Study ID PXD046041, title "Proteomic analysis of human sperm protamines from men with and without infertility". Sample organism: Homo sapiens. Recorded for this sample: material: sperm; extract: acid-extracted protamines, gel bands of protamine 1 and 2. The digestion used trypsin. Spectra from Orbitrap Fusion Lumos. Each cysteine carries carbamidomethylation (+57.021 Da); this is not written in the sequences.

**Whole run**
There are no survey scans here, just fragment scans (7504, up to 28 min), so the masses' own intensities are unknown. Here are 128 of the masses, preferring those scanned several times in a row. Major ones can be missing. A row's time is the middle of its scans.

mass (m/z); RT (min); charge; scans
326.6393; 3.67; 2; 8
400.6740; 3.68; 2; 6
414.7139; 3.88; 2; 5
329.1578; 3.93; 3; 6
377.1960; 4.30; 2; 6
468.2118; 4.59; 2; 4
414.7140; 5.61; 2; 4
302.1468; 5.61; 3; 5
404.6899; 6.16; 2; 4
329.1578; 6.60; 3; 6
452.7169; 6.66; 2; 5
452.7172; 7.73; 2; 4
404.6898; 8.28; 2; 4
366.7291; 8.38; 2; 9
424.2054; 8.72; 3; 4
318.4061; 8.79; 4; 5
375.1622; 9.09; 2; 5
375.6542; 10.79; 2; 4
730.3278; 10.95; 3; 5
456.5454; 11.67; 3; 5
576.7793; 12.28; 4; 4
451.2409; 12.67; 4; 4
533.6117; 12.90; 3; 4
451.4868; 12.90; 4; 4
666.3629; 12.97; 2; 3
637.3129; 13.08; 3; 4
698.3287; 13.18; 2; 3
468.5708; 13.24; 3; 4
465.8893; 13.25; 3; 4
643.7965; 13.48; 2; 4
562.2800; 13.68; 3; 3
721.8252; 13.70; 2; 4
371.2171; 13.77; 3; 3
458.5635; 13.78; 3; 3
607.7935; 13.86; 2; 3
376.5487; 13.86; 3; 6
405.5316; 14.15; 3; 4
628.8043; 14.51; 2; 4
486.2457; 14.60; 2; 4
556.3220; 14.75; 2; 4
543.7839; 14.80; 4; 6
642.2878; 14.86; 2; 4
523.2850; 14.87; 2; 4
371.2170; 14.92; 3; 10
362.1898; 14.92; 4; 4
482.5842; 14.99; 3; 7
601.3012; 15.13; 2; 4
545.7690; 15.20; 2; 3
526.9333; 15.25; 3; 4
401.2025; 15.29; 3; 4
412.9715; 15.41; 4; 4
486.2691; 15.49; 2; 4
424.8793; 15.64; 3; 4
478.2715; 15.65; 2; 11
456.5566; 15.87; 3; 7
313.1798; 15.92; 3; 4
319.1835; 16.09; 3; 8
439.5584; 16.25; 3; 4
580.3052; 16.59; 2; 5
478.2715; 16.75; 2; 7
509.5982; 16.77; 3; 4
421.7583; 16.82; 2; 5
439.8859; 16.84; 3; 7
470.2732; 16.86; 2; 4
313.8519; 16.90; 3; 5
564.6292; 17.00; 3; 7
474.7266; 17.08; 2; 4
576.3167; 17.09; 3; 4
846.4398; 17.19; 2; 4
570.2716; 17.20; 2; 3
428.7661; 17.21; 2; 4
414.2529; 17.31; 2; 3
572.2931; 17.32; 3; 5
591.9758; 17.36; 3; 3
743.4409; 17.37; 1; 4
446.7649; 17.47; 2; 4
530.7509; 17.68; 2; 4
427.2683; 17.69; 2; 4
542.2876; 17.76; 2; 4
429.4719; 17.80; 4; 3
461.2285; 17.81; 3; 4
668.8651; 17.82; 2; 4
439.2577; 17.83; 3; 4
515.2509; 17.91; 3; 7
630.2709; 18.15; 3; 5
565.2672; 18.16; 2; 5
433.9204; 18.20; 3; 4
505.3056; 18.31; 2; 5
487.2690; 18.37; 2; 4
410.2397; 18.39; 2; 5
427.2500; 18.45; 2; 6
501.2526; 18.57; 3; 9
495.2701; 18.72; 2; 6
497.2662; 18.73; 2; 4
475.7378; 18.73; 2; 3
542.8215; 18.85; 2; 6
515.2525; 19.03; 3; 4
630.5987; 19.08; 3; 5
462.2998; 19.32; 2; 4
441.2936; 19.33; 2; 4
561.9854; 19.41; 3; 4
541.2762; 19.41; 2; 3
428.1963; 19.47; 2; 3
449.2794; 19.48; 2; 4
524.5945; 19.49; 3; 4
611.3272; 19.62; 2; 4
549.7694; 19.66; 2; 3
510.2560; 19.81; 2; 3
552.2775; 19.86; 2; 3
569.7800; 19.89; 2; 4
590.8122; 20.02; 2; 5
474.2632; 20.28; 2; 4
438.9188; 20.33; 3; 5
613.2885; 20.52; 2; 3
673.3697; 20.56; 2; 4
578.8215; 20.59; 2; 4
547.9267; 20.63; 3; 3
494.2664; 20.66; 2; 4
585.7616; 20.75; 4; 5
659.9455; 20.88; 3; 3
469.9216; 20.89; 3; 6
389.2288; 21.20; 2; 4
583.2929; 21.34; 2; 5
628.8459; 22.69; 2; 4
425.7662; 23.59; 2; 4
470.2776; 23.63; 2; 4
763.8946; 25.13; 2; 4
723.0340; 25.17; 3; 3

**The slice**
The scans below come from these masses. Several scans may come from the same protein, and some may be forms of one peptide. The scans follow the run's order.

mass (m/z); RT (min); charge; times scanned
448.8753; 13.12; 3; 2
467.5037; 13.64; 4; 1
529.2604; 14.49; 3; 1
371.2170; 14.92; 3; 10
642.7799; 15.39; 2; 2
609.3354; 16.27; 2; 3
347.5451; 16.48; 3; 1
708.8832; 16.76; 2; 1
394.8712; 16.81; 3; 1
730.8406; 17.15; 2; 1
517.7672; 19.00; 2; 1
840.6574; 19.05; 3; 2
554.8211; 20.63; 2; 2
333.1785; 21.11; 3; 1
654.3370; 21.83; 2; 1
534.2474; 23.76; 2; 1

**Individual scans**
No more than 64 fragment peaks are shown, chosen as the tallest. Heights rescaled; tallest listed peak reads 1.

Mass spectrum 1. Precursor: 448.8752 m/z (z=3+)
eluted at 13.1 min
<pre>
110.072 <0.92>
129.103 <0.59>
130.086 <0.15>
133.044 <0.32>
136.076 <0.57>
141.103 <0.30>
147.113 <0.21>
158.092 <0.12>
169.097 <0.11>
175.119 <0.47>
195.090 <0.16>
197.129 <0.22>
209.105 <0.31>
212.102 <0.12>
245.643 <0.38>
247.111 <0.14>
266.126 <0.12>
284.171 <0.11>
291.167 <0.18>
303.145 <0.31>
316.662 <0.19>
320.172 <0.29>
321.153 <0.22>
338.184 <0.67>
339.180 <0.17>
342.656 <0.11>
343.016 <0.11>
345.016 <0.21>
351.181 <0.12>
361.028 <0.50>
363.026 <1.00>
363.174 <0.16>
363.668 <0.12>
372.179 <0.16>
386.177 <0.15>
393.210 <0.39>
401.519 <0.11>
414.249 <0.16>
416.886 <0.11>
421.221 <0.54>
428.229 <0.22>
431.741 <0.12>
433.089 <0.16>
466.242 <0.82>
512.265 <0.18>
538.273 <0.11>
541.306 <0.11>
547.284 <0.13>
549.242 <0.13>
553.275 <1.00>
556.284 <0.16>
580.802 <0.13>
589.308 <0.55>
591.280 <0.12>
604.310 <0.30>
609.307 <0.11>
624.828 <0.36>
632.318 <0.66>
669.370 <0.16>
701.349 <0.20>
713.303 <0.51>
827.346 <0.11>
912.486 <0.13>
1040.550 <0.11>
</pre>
Fragment ions: {"175.119": "y1", "338.184": "y2", "466.242": "y3", "553.275": "y4", "713.303": "y5", "827.346": "y6", "591.280": "y9++", "320.172": "b2", "421.221": "b3", "632.318": "b5", "316.662": "b5++", "158.092": "y1-NH3", "321.153": "y2-NH3", "303.145": "b2-NH3", "133.044": "immonium C(cam)", "136.076": "immonium Y"}
Top hit: YRTPNCSQYR (99%)

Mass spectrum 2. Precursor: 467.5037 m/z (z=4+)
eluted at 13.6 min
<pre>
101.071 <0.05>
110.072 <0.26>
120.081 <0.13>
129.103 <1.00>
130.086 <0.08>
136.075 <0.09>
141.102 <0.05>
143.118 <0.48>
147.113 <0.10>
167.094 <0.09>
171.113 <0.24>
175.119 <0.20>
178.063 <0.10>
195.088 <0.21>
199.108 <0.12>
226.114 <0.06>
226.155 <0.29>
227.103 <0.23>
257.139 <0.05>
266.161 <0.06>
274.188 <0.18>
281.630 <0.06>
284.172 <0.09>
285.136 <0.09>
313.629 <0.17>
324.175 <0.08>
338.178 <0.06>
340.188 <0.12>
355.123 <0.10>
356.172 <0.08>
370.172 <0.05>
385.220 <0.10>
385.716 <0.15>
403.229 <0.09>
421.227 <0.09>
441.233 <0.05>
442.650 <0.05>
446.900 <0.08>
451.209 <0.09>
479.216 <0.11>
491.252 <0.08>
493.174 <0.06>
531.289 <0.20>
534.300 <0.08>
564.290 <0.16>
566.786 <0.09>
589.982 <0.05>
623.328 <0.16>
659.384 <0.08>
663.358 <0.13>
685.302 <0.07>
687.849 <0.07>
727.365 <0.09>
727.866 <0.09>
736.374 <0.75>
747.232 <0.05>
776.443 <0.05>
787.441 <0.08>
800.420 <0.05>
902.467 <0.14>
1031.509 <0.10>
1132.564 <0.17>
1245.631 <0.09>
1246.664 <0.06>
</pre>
Fragment ions: {"175.119": "y1", "274.188": "y2", "403.229": "y3", "531.289": "y4", "659.384": "y5", "787.441": "y6", "902.467": "y7", "1031.509": "y8", "1132.564": "y9", "566.786": "y9++", "1245.631": "y10", "623.328": "y10++", "687.849": "y11++", "736.374": "y12++", "491.252": "y12+++", "800.420": "y13++", "589.982": "y15+++", "171.113": "b2", "385.220": "y3-H2O", "257.139": "y4-H2O++", "385.716": "y6-NH3++", "727.365": "y12-H2O++", "727.866": "y12-NH3++", "143.118": "a2", "199.108": "int. PE-CO", "226.155": "int. PK", "227.103": "int. PE", "340.188": "int. PEL", "441.233": "int. PELT", "685.302": "int. PELTED", "101.071": "immonium Q"}
Top hit: VAPKPELTEDQKQEVR (99%)

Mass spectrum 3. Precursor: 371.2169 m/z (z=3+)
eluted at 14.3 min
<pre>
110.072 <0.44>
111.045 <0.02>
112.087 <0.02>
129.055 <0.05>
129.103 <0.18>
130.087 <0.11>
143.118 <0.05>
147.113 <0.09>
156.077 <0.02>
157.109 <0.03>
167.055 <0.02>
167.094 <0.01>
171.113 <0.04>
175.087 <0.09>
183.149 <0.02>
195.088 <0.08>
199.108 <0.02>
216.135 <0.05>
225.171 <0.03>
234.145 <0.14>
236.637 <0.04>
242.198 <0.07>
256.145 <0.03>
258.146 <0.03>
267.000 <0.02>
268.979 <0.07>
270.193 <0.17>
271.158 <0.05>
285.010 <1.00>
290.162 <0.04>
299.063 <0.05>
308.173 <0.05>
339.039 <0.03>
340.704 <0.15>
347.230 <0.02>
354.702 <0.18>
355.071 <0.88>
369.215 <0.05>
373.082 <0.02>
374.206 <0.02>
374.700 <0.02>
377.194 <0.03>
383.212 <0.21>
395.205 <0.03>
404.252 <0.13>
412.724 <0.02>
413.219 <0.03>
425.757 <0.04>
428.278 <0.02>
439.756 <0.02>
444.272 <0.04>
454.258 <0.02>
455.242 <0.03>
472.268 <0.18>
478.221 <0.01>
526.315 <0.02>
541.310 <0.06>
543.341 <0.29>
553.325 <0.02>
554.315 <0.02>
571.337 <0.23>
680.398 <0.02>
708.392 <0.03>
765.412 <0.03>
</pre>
Fragment ions: no ion series assigned
Top hit: unidentified

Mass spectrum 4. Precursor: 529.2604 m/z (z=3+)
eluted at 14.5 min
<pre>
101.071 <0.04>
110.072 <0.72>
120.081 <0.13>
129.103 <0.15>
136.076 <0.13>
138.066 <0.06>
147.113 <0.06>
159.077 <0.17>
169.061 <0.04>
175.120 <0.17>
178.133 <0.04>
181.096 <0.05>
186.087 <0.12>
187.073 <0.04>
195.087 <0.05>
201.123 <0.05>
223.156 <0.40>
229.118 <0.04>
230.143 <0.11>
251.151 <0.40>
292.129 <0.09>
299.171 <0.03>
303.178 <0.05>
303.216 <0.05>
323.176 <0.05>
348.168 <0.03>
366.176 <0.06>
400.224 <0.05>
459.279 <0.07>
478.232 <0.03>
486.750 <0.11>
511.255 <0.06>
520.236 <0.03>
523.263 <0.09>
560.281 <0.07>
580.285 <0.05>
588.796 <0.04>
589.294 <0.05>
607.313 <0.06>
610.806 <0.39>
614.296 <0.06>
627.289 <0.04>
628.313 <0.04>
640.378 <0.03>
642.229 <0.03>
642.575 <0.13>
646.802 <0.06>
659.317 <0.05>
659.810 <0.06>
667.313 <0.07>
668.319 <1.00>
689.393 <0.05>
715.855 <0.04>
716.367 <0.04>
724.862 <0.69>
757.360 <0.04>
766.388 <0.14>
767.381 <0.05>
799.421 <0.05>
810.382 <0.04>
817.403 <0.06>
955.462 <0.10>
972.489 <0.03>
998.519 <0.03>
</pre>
Fragment ions: {"175.120": "y1", "303.178": "y2", "459.279": "y3", "230.143": "y3++", "323.176": "y5++", "972.489": "y8", "486.750": "y8++", "560.281": "y9++", "610.806": "y10++", "668.319": "y11++", "724.862": "y12++", "251.151": "b2", "366.176": "b3", "614.296": "b5", "628.313": "y5-NH3", "757.360": "y6-NH3", "955.462": "y8-NH3", "478.232": "y8-NH3++", "659.317": "y11-H2O++", "659.810": "y11-NH3++", "715.855": "y12-H2O++", "348.168": "b3-H2O", "223.156": "a2", "523.263": "precursor-H2O+++", "159.077": "int. AD-CO", "187.073": "int. AD", "201.123": "int. LD-CO", "229.118": "int. LD", "101.071": "immonium Q", "110.072": "immonium H", "120.081": "immonium F"}
Top hit: HLDTFPTEADRQR (99%)

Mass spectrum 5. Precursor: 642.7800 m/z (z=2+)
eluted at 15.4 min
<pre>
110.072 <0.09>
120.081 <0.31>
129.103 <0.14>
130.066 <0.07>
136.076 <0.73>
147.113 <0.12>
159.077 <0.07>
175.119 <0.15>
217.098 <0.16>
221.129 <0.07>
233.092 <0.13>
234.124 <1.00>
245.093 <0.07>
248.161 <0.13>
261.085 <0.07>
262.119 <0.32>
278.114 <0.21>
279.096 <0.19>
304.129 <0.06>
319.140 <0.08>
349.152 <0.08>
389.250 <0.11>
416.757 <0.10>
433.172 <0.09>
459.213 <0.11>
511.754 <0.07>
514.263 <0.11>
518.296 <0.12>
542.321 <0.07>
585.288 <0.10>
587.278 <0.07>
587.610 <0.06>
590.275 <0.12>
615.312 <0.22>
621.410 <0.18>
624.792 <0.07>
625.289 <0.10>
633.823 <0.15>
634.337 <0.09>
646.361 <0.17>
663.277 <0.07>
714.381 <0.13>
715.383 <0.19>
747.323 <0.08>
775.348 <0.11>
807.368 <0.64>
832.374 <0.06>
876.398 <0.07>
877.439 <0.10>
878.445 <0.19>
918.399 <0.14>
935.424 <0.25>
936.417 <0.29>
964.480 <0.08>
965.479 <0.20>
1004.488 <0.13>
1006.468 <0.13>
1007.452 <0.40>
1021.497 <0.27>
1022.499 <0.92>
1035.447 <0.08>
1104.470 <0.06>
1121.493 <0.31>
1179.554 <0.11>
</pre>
Fragment ions: no ion series assigned
Top hit: no confident match
Several fragments fit a peptide of similar m/z: NFGSYVTHETK [z=2] - y1 147.113, y2 248.161, b2 262.119, b3 319.140, y4 514.263, y5 615.312, y6 714.381, y7 877.439, y8 964.480, y9 1021.497, b9 1035.447

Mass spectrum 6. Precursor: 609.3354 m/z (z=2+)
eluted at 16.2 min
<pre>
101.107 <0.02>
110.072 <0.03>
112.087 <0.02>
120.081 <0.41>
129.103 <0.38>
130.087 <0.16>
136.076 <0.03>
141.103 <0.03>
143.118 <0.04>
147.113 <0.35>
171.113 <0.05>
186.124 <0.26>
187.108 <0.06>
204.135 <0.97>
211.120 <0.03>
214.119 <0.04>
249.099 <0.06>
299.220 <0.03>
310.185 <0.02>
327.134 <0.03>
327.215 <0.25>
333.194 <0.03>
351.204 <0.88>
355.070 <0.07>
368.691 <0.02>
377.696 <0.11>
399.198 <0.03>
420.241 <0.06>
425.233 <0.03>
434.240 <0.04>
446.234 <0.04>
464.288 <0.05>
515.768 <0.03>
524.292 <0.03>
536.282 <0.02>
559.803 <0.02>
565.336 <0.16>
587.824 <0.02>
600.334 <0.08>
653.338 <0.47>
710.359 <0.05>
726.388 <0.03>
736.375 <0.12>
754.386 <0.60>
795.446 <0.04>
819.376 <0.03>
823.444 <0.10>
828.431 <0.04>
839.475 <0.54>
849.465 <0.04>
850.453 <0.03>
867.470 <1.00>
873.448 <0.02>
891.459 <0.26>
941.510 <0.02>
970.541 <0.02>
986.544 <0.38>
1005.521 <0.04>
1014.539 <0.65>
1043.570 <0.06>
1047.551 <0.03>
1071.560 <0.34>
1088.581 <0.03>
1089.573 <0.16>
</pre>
Fragment ions: {"147.113": "y1", "204.135": "y2", "351.204": "y3", "464.288": "y4", "565.336": "y5", "891.459": "y9", "446.234": "y9++", "1047.551": "y10", "559.803": "y11++", "171.113": "b2", "327.215": "b3", "653.338": "b7", "754.386": "b8", "377.696": "b8++", "867.470": "b9", "434.240": "b9++", "1014.539": "b10", "1071.560": "b11", "536.282": "b11++", "129.103": "y1-H2O", "130.087": "y1-NH3", "186.124": "y2-H2O", "187.108": "y2-NH3", "333.194": "y3-H2O", "873.448": "y9-H2O", "515.768": "y10-NH3++", "310.185": "b3-NH3", "736.375": "b8-H2O", "368.691": "b8-H2O++", "849.465": "b9-H2O", "425.233": "b9-H2O++", "143.118": "a2", "299.220": "a3", "726.388": "a8", "839.475": "a9", "986.544": "a10", "1043.570": "a11", "600.334": "precursor-H2O++", "101.107": "immonium K", "112.087": "immonium R-NH3", "120.081": "immonium F"}
Top hit: VARPGGDTIFGK (99%)

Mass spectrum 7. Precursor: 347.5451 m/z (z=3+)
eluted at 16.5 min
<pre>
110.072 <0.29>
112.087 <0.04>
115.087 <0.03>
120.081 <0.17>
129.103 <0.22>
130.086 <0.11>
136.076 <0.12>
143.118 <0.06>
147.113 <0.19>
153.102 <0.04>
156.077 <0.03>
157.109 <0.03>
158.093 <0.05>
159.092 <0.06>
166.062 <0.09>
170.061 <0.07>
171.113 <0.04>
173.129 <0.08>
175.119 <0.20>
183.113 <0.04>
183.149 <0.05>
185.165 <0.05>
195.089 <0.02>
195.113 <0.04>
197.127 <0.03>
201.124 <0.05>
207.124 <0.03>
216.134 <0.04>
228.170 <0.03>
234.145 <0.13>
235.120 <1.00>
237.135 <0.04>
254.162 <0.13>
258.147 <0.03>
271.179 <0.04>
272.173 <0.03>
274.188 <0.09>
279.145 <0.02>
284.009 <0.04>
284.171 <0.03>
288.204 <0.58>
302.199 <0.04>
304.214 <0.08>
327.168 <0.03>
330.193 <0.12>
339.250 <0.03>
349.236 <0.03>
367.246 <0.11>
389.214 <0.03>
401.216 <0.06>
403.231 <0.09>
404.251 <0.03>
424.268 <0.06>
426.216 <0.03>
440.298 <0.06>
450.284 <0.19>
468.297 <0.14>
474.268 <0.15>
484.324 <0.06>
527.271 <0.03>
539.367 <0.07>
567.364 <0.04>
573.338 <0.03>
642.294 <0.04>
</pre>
Fragment ions: {"175.119": "y1", "288.204": "y2", "403.231": "y3", "474.268": "y4", "573.338": "y5", "254.162": "b2", "367.246": "b3", "468.297": "b4", "567.364": "b5", "157.109": "y1-H2O", "158.093": "y1-NH3", "271.179": "y2-NH3", "237.135": "b2-NH3", "349.236": "b3-H2O", "450.284": "b4-H2O", "339.250": "a3", "440.298": "a4", "539.367": "a5", "112.087": "immonium R-NH3"}
Top hit: RPLTVADIR (99%)

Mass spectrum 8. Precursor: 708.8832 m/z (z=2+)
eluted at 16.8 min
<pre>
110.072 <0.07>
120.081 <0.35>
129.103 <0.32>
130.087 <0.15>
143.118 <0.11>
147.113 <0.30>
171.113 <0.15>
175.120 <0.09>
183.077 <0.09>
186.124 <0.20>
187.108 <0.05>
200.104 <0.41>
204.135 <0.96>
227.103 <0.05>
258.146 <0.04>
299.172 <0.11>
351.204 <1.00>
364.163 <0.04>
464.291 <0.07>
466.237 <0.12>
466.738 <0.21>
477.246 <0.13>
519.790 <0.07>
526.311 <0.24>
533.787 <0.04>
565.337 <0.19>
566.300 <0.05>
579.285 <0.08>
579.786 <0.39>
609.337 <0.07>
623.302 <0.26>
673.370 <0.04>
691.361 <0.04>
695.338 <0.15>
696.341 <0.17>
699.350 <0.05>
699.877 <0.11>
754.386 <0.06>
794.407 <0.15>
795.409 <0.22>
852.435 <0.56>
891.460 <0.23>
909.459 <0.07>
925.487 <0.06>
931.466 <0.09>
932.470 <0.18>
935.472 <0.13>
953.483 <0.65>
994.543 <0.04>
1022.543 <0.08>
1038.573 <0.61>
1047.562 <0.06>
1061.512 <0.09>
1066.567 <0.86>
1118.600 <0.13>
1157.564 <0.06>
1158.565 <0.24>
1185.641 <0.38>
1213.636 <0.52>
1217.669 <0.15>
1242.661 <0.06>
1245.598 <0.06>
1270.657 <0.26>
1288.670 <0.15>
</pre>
Compared with scan 6, this peptide measures about 199.10 Da heavier. The peaks in common include scan 6's y1, y2, y3, y4, y5, y9 and y10. Moved by the same mass, divided by the ion's charge: that scan's b3 to 526.311 (b5 here), b7 to 852.435 (b9 here), b8 to 953.483 (b10 here), b8++ to 477.246 (b10++ here), b9 to 1066.567 (b11 here).
Fragment ions: {"147.113": "y1", "204.135": "y2", "351.204": "y3", "464.291": "y4", "565.337": "y5", "794.407": "y8", "891.460": "y9", "1047.562": "y10", "1118.600": "y11", "1217.669": "y12", "609.337": "y12++", "673.370": "y13++", "200.104": "b2", "299.172": "b3", "526.311": "b5", "852.435": "b9", "953.483": "b10", "477.246": "b10++", "1066.567": "b11", "533.787": "b11++", "1213.636": "b12", "1270.657": "b13", "129.103": "y1-H2O", "130.087": "y1-NH3", "186.124": "y2-H2O", "187.108": "y2-NH3", "183.077": "b2-NH3", "935.472": "b10-H2O", "925.487": "a10", "1038.573": "a11", "1185.641": "a12", "1242.661": "a13", "699.877": "precursor-H2O++", "143.118": "int. VA-CO", "171.113": "int. VA", "120.081": "immonium F"}
Top hit: AQVARPGGDTIFGK (99%)

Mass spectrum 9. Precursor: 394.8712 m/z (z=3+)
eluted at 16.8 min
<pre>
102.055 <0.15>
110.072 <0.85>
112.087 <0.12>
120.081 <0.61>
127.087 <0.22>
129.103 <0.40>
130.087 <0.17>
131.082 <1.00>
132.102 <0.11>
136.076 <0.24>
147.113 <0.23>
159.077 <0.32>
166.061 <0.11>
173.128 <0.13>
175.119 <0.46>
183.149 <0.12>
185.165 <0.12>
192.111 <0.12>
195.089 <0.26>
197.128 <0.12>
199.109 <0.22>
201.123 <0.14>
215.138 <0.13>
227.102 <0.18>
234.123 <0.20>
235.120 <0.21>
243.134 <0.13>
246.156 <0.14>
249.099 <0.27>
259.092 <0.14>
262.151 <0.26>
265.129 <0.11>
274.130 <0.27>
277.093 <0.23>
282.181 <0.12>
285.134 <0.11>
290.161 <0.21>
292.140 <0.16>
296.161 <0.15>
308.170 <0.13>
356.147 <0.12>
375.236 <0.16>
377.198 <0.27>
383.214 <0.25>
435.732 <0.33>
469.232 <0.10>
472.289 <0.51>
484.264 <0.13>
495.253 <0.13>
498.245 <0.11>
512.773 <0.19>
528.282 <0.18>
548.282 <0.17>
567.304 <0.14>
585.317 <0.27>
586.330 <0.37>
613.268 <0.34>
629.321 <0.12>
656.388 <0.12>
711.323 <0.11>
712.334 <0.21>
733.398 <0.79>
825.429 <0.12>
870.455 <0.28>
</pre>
Fragment ions: {"175.119": "y1", "262.151": "y2", "375.236": "y3", "472.289": "y4", "586.330": "y5", "733.398": "y6", "870.455": "y7", "435.732": "y7++", "484.264": "y8++", "512.773": "y9++", "548.282": "y10++", "159.077": "b2", "711.323": "b7", "131.082": "a2", "173.128": "int. LS-CO", "201.123": "int. LS", "235.120": "int. PH", "285.134": "int. HF", "292.140": "int. GPH", "110.072": "immonium H", "112.087": "immonium R-NH3", "120.081": "immonium F"}
Top hit: SAGPHFNPLSR (99%)

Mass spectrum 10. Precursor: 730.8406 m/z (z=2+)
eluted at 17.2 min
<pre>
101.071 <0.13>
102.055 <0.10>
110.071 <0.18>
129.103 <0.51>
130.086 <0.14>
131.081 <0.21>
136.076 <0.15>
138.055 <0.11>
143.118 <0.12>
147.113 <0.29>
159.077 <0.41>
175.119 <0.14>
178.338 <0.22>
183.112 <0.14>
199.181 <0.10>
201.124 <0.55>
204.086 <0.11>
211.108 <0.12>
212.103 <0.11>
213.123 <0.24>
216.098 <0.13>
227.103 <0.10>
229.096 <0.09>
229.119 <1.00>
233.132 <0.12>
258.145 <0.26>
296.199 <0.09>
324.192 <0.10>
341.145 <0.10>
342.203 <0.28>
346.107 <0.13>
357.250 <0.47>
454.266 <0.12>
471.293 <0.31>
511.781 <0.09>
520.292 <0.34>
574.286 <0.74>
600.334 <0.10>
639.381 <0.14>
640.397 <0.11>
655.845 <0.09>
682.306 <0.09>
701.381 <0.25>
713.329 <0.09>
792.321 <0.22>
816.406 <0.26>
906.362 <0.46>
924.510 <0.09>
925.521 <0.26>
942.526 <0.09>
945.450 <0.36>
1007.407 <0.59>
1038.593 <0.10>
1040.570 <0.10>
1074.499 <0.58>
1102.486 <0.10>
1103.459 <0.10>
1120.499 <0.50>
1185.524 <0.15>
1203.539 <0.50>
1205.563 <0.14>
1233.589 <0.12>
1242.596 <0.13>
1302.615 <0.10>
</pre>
Fragment ions: {"147.113": "y1", "357.250": "y3", "471.293": "y4", "600.334": "y5", "701.381": "y6", "816.406": "y7", "945.450": "y8", "1074.499": "y9", "1203.539": "y10", "1302.615": "y11", "159.077": "b2", "258.145": "b3", "129.103": "y1-H2O", "130.086": "y1-NH3", "454.266": "y4-NH3", "1185.524": "y10-H2O", "131.081": "a2", "341.145": "int. ENP", "102.055": "immonium E"}
Top hit: SAVEEEDTENPLK (99%)

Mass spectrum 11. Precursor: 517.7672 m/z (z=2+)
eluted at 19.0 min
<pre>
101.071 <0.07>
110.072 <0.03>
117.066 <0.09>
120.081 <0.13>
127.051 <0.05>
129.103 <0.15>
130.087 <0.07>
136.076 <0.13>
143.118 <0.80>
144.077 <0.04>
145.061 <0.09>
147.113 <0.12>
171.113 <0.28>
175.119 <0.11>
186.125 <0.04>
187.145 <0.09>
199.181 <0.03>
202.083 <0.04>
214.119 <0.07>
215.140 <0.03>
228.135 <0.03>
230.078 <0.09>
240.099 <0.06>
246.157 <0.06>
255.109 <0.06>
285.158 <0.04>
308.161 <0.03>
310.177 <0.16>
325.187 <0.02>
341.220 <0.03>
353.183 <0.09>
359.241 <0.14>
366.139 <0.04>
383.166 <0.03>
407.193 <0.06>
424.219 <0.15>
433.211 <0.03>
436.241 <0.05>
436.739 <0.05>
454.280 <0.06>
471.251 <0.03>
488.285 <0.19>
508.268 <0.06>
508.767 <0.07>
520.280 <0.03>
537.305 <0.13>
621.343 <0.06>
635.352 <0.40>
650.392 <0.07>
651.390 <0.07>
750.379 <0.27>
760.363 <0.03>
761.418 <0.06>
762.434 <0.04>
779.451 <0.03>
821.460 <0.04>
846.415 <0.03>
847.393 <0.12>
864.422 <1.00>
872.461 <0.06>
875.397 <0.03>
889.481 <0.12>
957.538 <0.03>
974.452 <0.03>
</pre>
Fragment ions: {"175.119": "y1", "246.157": "y2", "359.241": "y3", "488.285": "y4", "635.352": "y5", "750.379": "y6", "864.422": "y7", "171.113": "b2", "285.158": "b3", "846.415": "y7-H2O", "847.393": "y7-NH3", "143.118": "a2", "508.767": "precursor-H2O++", "186.125": "int. VN-CO", "202.083": "int. ND-CO", "214.119": "int. VN", "230.078": "int. ND", "120.081": "immonium F"}
Top hit: AVNDFELAR (99%)

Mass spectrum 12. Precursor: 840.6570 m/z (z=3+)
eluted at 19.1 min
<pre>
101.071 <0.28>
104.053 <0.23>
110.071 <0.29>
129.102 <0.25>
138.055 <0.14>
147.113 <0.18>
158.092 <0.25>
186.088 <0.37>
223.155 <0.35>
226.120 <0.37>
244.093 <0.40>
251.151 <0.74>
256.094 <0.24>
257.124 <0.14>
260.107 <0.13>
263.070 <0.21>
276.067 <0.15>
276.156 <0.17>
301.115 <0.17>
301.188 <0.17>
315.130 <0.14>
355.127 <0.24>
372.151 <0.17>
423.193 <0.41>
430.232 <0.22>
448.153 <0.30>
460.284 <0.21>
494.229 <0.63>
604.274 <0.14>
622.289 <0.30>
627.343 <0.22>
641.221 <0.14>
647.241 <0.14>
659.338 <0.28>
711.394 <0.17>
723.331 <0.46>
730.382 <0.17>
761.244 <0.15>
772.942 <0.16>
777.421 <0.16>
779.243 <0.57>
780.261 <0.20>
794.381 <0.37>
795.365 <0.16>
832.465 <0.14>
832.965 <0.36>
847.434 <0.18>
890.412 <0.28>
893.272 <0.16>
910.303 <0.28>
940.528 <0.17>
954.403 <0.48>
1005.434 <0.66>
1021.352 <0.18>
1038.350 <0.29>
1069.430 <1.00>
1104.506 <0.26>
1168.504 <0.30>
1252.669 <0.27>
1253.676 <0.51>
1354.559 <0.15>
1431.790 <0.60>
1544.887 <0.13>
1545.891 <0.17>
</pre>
Fragment ions: {"147.113": "y1", "276.156": "y2", "423.193": "y3", "494.229": "y4", "622.289": "y5", "723.331": "y6", "794.381": "y7", "954.403": "y8", "1069.430": "y9", "1168.504": "y10", "1354.559": "y12", "186.088": "b2", "301.115": "b3", "448.153": "b4", "779.243": "b7", "910.303": "b8", "1038.350": "b9", "129.102": "y1-H2O", "430.232": "y4-CH4SO", "604.274": "y5-H2O", "659.338": "y6-CH4SO", "1005.434": "y9-CH4SO", "1104.506": "y10-CH4SO", "761.244": "b7-H2O", "893.272": "b8-NH3", "158.092": "a2", "244.093": "int. QD", "257.124": "int. QQ", "260.107": "int. MQ", "263.070": "int. DM[+15.9949]", "276.067": "int. DC", "315.130": "int. QDA", "372.151": "int. QQD", "101.071": "immonium Q", "104.053": "immonium M"}
Top hit: NADM[+15.9949]SEDMQQDAVDCATQAM[+15.9949]EK (98%)

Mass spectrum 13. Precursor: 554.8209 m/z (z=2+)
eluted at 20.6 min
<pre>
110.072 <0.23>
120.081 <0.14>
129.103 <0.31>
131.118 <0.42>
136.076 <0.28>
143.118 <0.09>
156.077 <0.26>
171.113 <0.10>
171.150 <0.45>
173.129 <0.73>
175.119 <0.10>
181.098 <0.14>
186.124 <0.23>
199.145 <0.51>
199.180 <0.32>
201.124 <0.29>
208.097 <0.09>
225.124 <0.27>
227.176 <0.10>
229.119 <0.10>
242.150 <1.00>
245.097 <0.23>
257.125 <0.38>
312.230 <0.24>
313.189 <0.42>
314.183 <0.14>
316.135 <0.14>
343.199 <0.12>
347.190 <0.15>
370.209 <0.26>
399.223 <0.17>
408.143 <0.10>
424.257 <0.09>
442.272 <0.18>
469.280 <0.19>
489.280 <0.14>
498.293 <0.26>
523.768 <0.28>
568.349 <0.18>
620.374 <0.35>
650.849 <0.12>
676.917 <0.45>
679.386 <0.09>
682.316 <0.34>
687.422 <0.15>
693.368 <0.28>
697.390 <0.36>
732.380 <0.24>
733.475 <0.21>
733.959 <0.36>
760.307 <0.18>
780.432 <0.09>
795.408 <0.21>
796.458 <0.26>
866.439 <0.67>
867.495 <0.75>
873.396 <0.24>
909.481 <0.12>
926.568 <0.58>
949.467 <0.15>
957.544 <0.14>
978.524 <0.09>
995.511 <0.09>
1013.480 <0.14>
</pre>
Fragment ions: {"156.077": "y1", "257.125": "y2", "370.209": "y3", "469.280": "y4", "568.349": "y5", "697.390": "y6", "796.458": "y7", "867.495": "y8", "242.150": "b2", "313.189": "b3", "679.386": "y6-H2O", "978.524": "y9-NH3", "489.280": "y9-H2O++", "225.124": "b2-NH3", "312.230": "int. VVI", "399.223": "int. AVEV", "110.072": "immonium H"}
Top hit: LQAVEVVITH (99%)

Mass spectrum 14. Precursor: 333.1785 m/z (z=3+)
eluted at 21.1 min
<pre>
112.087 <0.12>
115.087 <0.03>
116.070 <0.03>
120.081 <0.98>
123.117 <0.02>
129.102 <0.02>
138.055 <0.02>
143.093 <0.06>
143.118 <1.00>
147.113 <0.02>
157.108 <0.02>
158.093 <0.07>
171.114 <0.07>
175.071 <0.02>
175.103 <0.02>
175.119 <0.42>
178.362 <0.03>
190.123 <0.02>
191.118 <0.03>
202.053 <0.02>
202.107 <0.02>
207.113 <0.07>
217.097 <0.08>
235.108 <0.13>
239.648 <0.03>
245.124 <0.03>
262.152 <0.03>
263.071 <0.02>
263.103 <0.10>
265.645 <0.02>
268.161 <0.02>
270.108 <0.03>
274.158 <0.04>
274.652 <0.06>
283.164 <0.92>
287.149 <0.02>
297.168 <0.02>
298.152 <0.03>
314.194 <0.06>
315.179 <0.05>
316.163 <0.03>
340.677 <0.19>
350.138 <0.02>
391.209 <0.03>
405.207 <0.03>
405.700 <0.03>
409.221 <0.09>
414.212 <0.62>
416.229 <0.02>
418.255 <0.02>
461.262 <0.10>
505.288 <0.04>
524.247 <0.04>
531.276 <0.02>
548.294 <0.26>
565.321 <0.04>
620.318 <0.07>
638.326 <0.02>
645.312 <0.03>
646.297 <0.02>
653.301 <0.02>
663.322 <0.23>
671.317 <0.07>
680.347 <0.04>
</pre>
Fragment ions: {"175.119": "y1", "239.648": "y3++", "565.321": "y4", "283.164": "y4++", "680.347": "y5", "340.677": "y5++", "414.212": "y6++", "171.114": "b2", "157.108": "y1-H2O", "158.093": "y1-NH3", "314.194": "y2-NH3", "461.262": "y3-NH3", "548.294": "y4-NH3", "274.158": "y4-H2O++", "274.652": "y4-NH3++", "663.322": "y5-NH3", "405.207": "y6-H2O++", "405.700": "y6-NH3++", "143.118": "a2", "207.113": "int. SF-CO", "217.097": "int. SF-H2O", "235.108": "int. SF", "263.103": "int. FD", "391.209": "int. SFR", "112.087": "immonium R-NH3", "120.081": "immonium F"}
Top hit: GLFDSFRR (99%)

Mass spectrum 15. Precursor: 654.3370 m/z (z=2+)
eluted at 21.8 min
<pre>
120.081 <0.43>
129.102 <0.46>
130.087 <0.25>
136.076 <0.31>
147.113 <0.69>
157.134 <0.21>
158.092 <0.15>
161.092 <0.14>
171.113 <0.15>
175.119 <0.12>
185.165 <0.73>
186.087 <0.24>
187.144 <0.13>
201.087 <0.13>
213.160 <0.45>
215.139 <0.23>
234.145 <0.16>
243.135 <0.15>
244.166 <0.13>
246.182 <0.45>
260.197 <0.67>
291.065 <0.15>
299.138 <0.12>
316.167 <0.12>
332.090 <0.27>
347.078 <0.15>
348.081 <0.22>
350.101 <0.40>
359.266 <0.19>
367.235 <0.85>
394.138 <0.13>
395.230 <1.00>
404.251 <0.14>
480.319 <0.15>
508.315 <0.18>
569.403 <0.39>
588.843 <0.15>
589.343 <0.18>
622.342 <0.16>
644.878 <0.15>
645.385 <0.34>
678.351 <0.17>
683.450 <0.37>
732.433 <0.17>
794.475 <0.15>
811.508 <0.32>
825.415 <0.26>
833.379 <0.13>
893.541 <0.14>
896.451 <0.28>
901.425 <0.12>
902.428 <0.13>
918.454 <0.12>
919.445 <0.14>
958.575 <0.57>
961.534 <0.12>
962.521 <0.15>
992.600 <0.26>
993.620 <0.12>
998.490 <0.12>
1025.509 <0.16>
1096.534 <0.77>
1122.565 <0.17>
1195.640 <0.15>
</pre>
Fragment ions: {"147.113": "y1", "246.182": "y2", "359.266": "y3", "569.403": "y5", "683.450": "y6", "811.508": "y7", "958.575": "y8", "350.101": "b3", "129.102": "y1-H2O", "130.087": "y1-NH3", "794.475": "y7-NH3", "332.090": "b3-H2O", "998.490": "b9-CH4SO", "622.342": "precursor-CH4SO++", "120.081": "immonium F"}
Top hit: DSM[+15.9949]FQNPLIVK (99%)

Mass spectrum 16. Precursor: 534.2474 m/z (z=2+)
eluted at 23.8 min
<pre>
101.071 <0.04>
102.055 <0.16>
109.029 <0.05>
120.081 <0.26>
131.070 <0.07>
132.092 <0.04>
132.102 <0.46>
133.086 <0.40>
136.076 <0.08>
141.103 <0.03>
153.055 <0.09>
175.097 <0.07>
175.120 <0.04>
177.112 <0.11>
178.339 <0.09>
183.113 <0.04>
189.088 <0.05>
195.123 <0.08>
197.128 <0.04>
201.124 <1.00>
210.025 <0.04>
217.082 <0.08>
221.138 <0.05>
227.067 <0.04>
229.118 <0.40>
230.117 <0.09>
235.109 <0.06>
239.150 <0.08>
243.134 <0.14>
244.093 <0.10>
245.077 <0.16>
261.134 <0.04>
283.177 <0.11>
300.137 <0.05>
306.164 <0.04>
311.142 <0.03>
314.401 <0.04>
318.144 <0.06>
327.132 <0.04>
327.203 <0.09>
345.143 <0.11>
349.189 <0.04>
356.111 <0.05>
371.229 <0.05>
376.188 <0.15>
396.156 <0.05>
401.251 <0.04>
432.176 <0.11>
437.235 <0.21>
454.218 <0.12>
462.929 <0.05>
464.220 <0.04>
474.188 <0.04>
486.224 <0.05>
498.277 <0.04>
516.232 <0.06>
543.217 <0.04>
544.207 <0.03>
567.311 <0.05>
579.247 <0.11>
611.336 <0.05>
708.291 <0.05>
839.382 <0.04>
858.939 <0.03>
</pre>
Fragment ions: no ion series assigned
Top hit: not identified

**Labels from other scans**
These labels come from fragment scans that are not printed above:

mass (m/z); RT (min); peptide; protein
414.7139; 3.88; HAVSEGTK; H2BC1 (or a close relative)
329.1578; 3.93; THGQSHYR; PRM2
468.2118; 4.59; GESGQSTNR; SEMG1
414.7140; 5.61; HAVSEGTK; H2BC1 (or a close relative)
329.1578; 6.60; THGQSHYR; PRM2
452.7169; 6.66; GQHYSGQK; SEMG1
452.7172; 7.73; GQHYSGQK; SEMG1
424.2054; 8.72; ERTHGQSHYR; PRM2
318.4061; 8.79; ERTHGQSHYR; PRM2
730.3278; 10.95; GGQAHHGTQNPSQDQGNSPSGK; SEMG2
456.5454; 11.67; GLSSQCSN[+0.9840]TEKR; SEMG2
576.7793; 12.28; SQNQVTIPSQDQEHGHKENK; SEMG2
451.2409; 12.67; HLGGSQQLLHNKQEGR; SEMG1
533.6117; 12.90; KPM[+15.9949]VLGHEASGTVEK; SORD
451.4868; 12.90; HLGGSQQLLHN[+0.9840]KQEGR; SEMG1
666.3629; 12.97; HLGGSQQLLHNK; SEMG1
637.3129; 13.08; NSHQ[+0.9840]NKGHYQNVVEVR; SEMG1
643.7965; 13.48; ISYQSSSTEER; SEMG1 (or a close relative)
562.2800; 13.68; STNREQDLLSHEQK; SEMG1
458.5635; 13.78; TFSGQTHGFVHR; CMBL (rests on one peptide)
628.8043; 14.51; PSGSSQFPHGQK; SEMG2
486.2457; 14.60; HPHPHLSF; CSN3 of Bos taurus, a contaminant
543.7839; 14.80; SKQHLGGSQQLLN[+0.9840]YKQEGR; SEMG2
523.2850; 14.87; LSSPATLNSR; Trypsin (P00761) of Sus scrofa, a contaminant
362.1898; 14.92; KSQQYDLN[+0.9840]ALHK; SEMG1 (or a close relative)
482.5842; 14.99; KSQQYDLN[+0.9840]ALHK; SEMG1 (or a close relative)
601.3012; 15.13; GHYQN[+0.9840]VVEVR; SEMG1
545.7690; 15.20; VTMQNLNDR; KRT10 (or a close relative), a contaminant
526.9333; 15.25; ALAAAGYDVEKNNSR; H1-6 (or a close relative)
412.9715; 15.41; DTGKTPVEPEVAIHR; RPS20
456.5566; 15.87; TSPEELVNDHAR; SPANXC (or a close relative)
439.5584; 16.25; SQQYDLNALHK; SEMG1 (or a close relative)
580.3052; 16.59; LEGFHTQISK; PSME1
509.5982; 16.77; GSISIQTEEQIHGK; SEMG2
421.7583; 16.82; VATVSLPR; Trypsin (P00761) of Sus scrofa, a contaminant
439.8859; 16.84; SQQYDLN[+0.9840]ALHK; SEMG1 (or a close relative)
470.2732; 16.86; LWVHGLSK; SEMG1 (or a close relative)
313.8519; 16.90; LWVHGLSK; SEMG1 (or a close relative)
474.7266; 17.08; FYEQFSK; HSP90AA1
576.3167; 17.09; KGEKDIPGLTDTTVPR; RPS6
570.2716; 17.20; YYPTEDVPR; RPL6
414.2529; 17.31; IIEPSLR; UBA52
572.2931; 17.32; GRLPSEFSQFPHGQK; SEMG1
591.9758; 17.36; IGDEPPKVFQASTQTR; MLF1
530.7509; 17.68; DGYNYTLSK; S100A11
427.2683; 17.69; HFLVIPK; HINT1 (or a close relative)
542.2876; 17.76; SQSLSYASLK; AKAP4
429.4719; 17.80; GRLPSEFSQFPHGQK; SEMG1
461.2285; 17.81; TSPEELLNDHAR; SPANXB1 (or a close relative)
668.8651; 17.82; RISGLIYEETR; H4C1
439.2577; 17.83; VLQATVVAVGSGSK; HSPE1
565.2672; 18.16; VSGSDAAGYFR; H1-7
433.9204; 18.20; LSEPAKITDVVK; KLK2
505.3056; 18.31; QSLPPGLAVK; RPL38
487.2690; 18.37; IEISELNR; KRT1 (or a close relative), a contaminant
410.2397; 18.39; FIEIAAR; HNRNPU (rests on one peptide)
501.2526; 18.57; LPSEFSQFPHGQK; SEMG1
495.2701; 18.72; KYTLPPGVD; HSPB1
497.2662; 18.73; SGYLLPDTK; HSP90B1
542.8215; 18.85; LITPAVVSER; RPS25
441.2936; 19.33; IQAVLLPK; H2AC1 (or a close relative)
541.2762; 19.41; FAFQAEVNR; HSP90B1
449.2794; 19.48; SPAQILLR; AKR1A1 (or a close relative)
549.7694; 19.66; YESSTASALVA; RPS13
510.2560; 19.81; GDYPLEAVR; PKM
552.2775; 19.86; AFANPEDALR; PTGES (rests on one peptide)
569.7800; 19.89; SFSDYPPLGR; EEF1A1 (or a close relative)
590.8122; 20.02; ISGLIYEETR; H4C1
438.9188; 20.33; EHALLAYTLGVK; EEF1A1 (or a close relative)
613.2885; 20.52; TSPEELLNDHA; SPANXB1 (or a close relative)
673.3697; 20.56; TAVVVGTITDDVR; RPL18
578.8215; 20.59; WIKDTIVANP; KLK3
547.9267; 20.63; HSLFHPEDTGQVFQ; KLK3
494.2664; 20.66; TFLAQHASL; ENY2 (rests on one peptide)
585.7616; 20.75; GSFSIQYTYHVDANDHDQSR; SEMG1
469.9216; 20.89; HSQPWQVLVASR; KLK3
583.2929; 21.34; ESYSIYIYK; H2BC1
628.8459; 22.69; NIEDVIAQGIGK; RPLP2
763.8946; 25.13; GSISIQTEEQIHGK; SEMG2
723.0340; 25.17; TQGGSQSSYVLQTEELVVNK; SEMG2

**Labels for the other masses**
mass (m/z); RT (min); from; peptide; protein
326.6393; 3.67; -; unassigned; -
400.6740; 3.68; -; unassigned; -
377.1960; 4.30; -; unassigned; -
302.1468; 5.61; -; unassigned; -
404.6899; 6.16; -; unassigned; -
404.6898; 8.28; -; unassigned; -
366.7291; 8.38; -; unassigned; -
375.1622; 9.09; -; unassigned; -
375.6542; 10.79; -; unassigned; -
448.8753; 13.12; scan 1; YRTPNCSQYR; SPINK2
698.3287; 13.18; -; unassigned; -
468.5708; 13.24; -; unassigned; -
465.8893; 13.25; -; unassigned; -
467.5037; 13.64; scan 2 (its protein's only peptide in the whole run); VAPKPELTEDQKQEVR; CETN1 (rests on one peptide)
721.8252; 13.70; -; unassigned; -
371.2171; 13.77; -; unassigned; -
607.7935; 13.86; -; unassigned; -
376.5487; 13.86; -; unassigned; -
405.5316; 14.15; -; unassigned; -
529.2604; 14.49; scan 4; HLDTFPTEADRQR; CFAP77
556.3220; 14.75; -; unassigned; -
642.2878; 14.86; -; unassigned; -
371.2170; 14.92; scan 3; unassigned; -
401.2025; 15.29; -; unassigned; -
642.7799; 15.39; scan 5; unassigned; -
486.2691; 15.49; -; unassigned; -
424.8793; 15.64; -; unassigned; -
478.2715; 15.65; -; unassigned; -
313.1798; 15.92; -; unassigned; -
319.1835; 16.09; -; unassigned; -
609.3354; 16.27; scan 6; VARPGGDTIFGK; HINT1
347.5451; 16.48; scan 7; RPLTVADIR; CFAP77
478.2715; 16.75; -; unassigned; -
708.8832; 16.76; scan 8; AQVARPGGDTIFGK; HINT1
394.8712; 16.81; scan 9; SAGPHFNPLSR; SOD1
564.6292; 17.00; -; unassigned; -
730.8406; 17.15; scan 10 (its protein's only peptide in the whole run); SAVEEEDTENPLK; GTSF1L (rests on one peptide)
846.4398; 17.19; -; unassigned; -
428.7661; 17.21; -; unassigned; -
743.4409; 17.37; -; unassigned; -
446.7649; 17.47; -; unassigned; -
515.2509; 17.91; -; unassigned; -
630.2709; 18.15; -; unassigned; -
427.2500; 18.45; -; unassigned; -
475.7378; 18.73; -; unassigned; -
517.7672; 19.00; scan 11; AVNDFELAR; FKBP4
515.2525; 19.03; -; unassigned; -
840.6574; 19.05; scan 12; NADM[+15.9949]SEDMQQDAVDCATQAM[+15.9949]EK; DYNLL2
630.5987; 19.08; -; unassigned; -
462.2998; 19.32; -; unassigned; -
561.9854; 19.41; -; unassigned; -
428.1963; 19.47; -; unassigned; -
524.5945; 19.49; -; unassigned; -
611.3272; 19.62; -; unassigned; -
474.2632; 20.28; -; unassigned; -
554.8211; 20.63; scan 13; LQAVEVVITH; CARHSP1
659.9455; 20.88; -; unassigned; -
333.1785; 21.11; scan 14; GLFDSFRR; BOD1L2 (or a close relative)
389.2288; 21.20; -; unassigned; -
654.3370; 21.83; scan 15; DSM[+15.9949]FQNPLIVK; CFAP77
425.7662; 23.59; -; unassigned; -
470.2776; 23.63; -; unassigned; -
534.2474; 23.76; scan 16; unassigned; -

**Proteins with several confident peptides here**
- Scans 4, 7 and 15: 3 peptides of Cilia- and flagella-associated protein 77 (CFAP77, Q6ZQR2). These scans cover residues 34-42, 55-65 and 284-296 of its 320 residues.
- Scans 6 and 8: 2 peptides of Adenosine 5'-monophosphoramidase HINT1 (HINT1, P49773). These scans cover residues 8-21 of its 126 residues.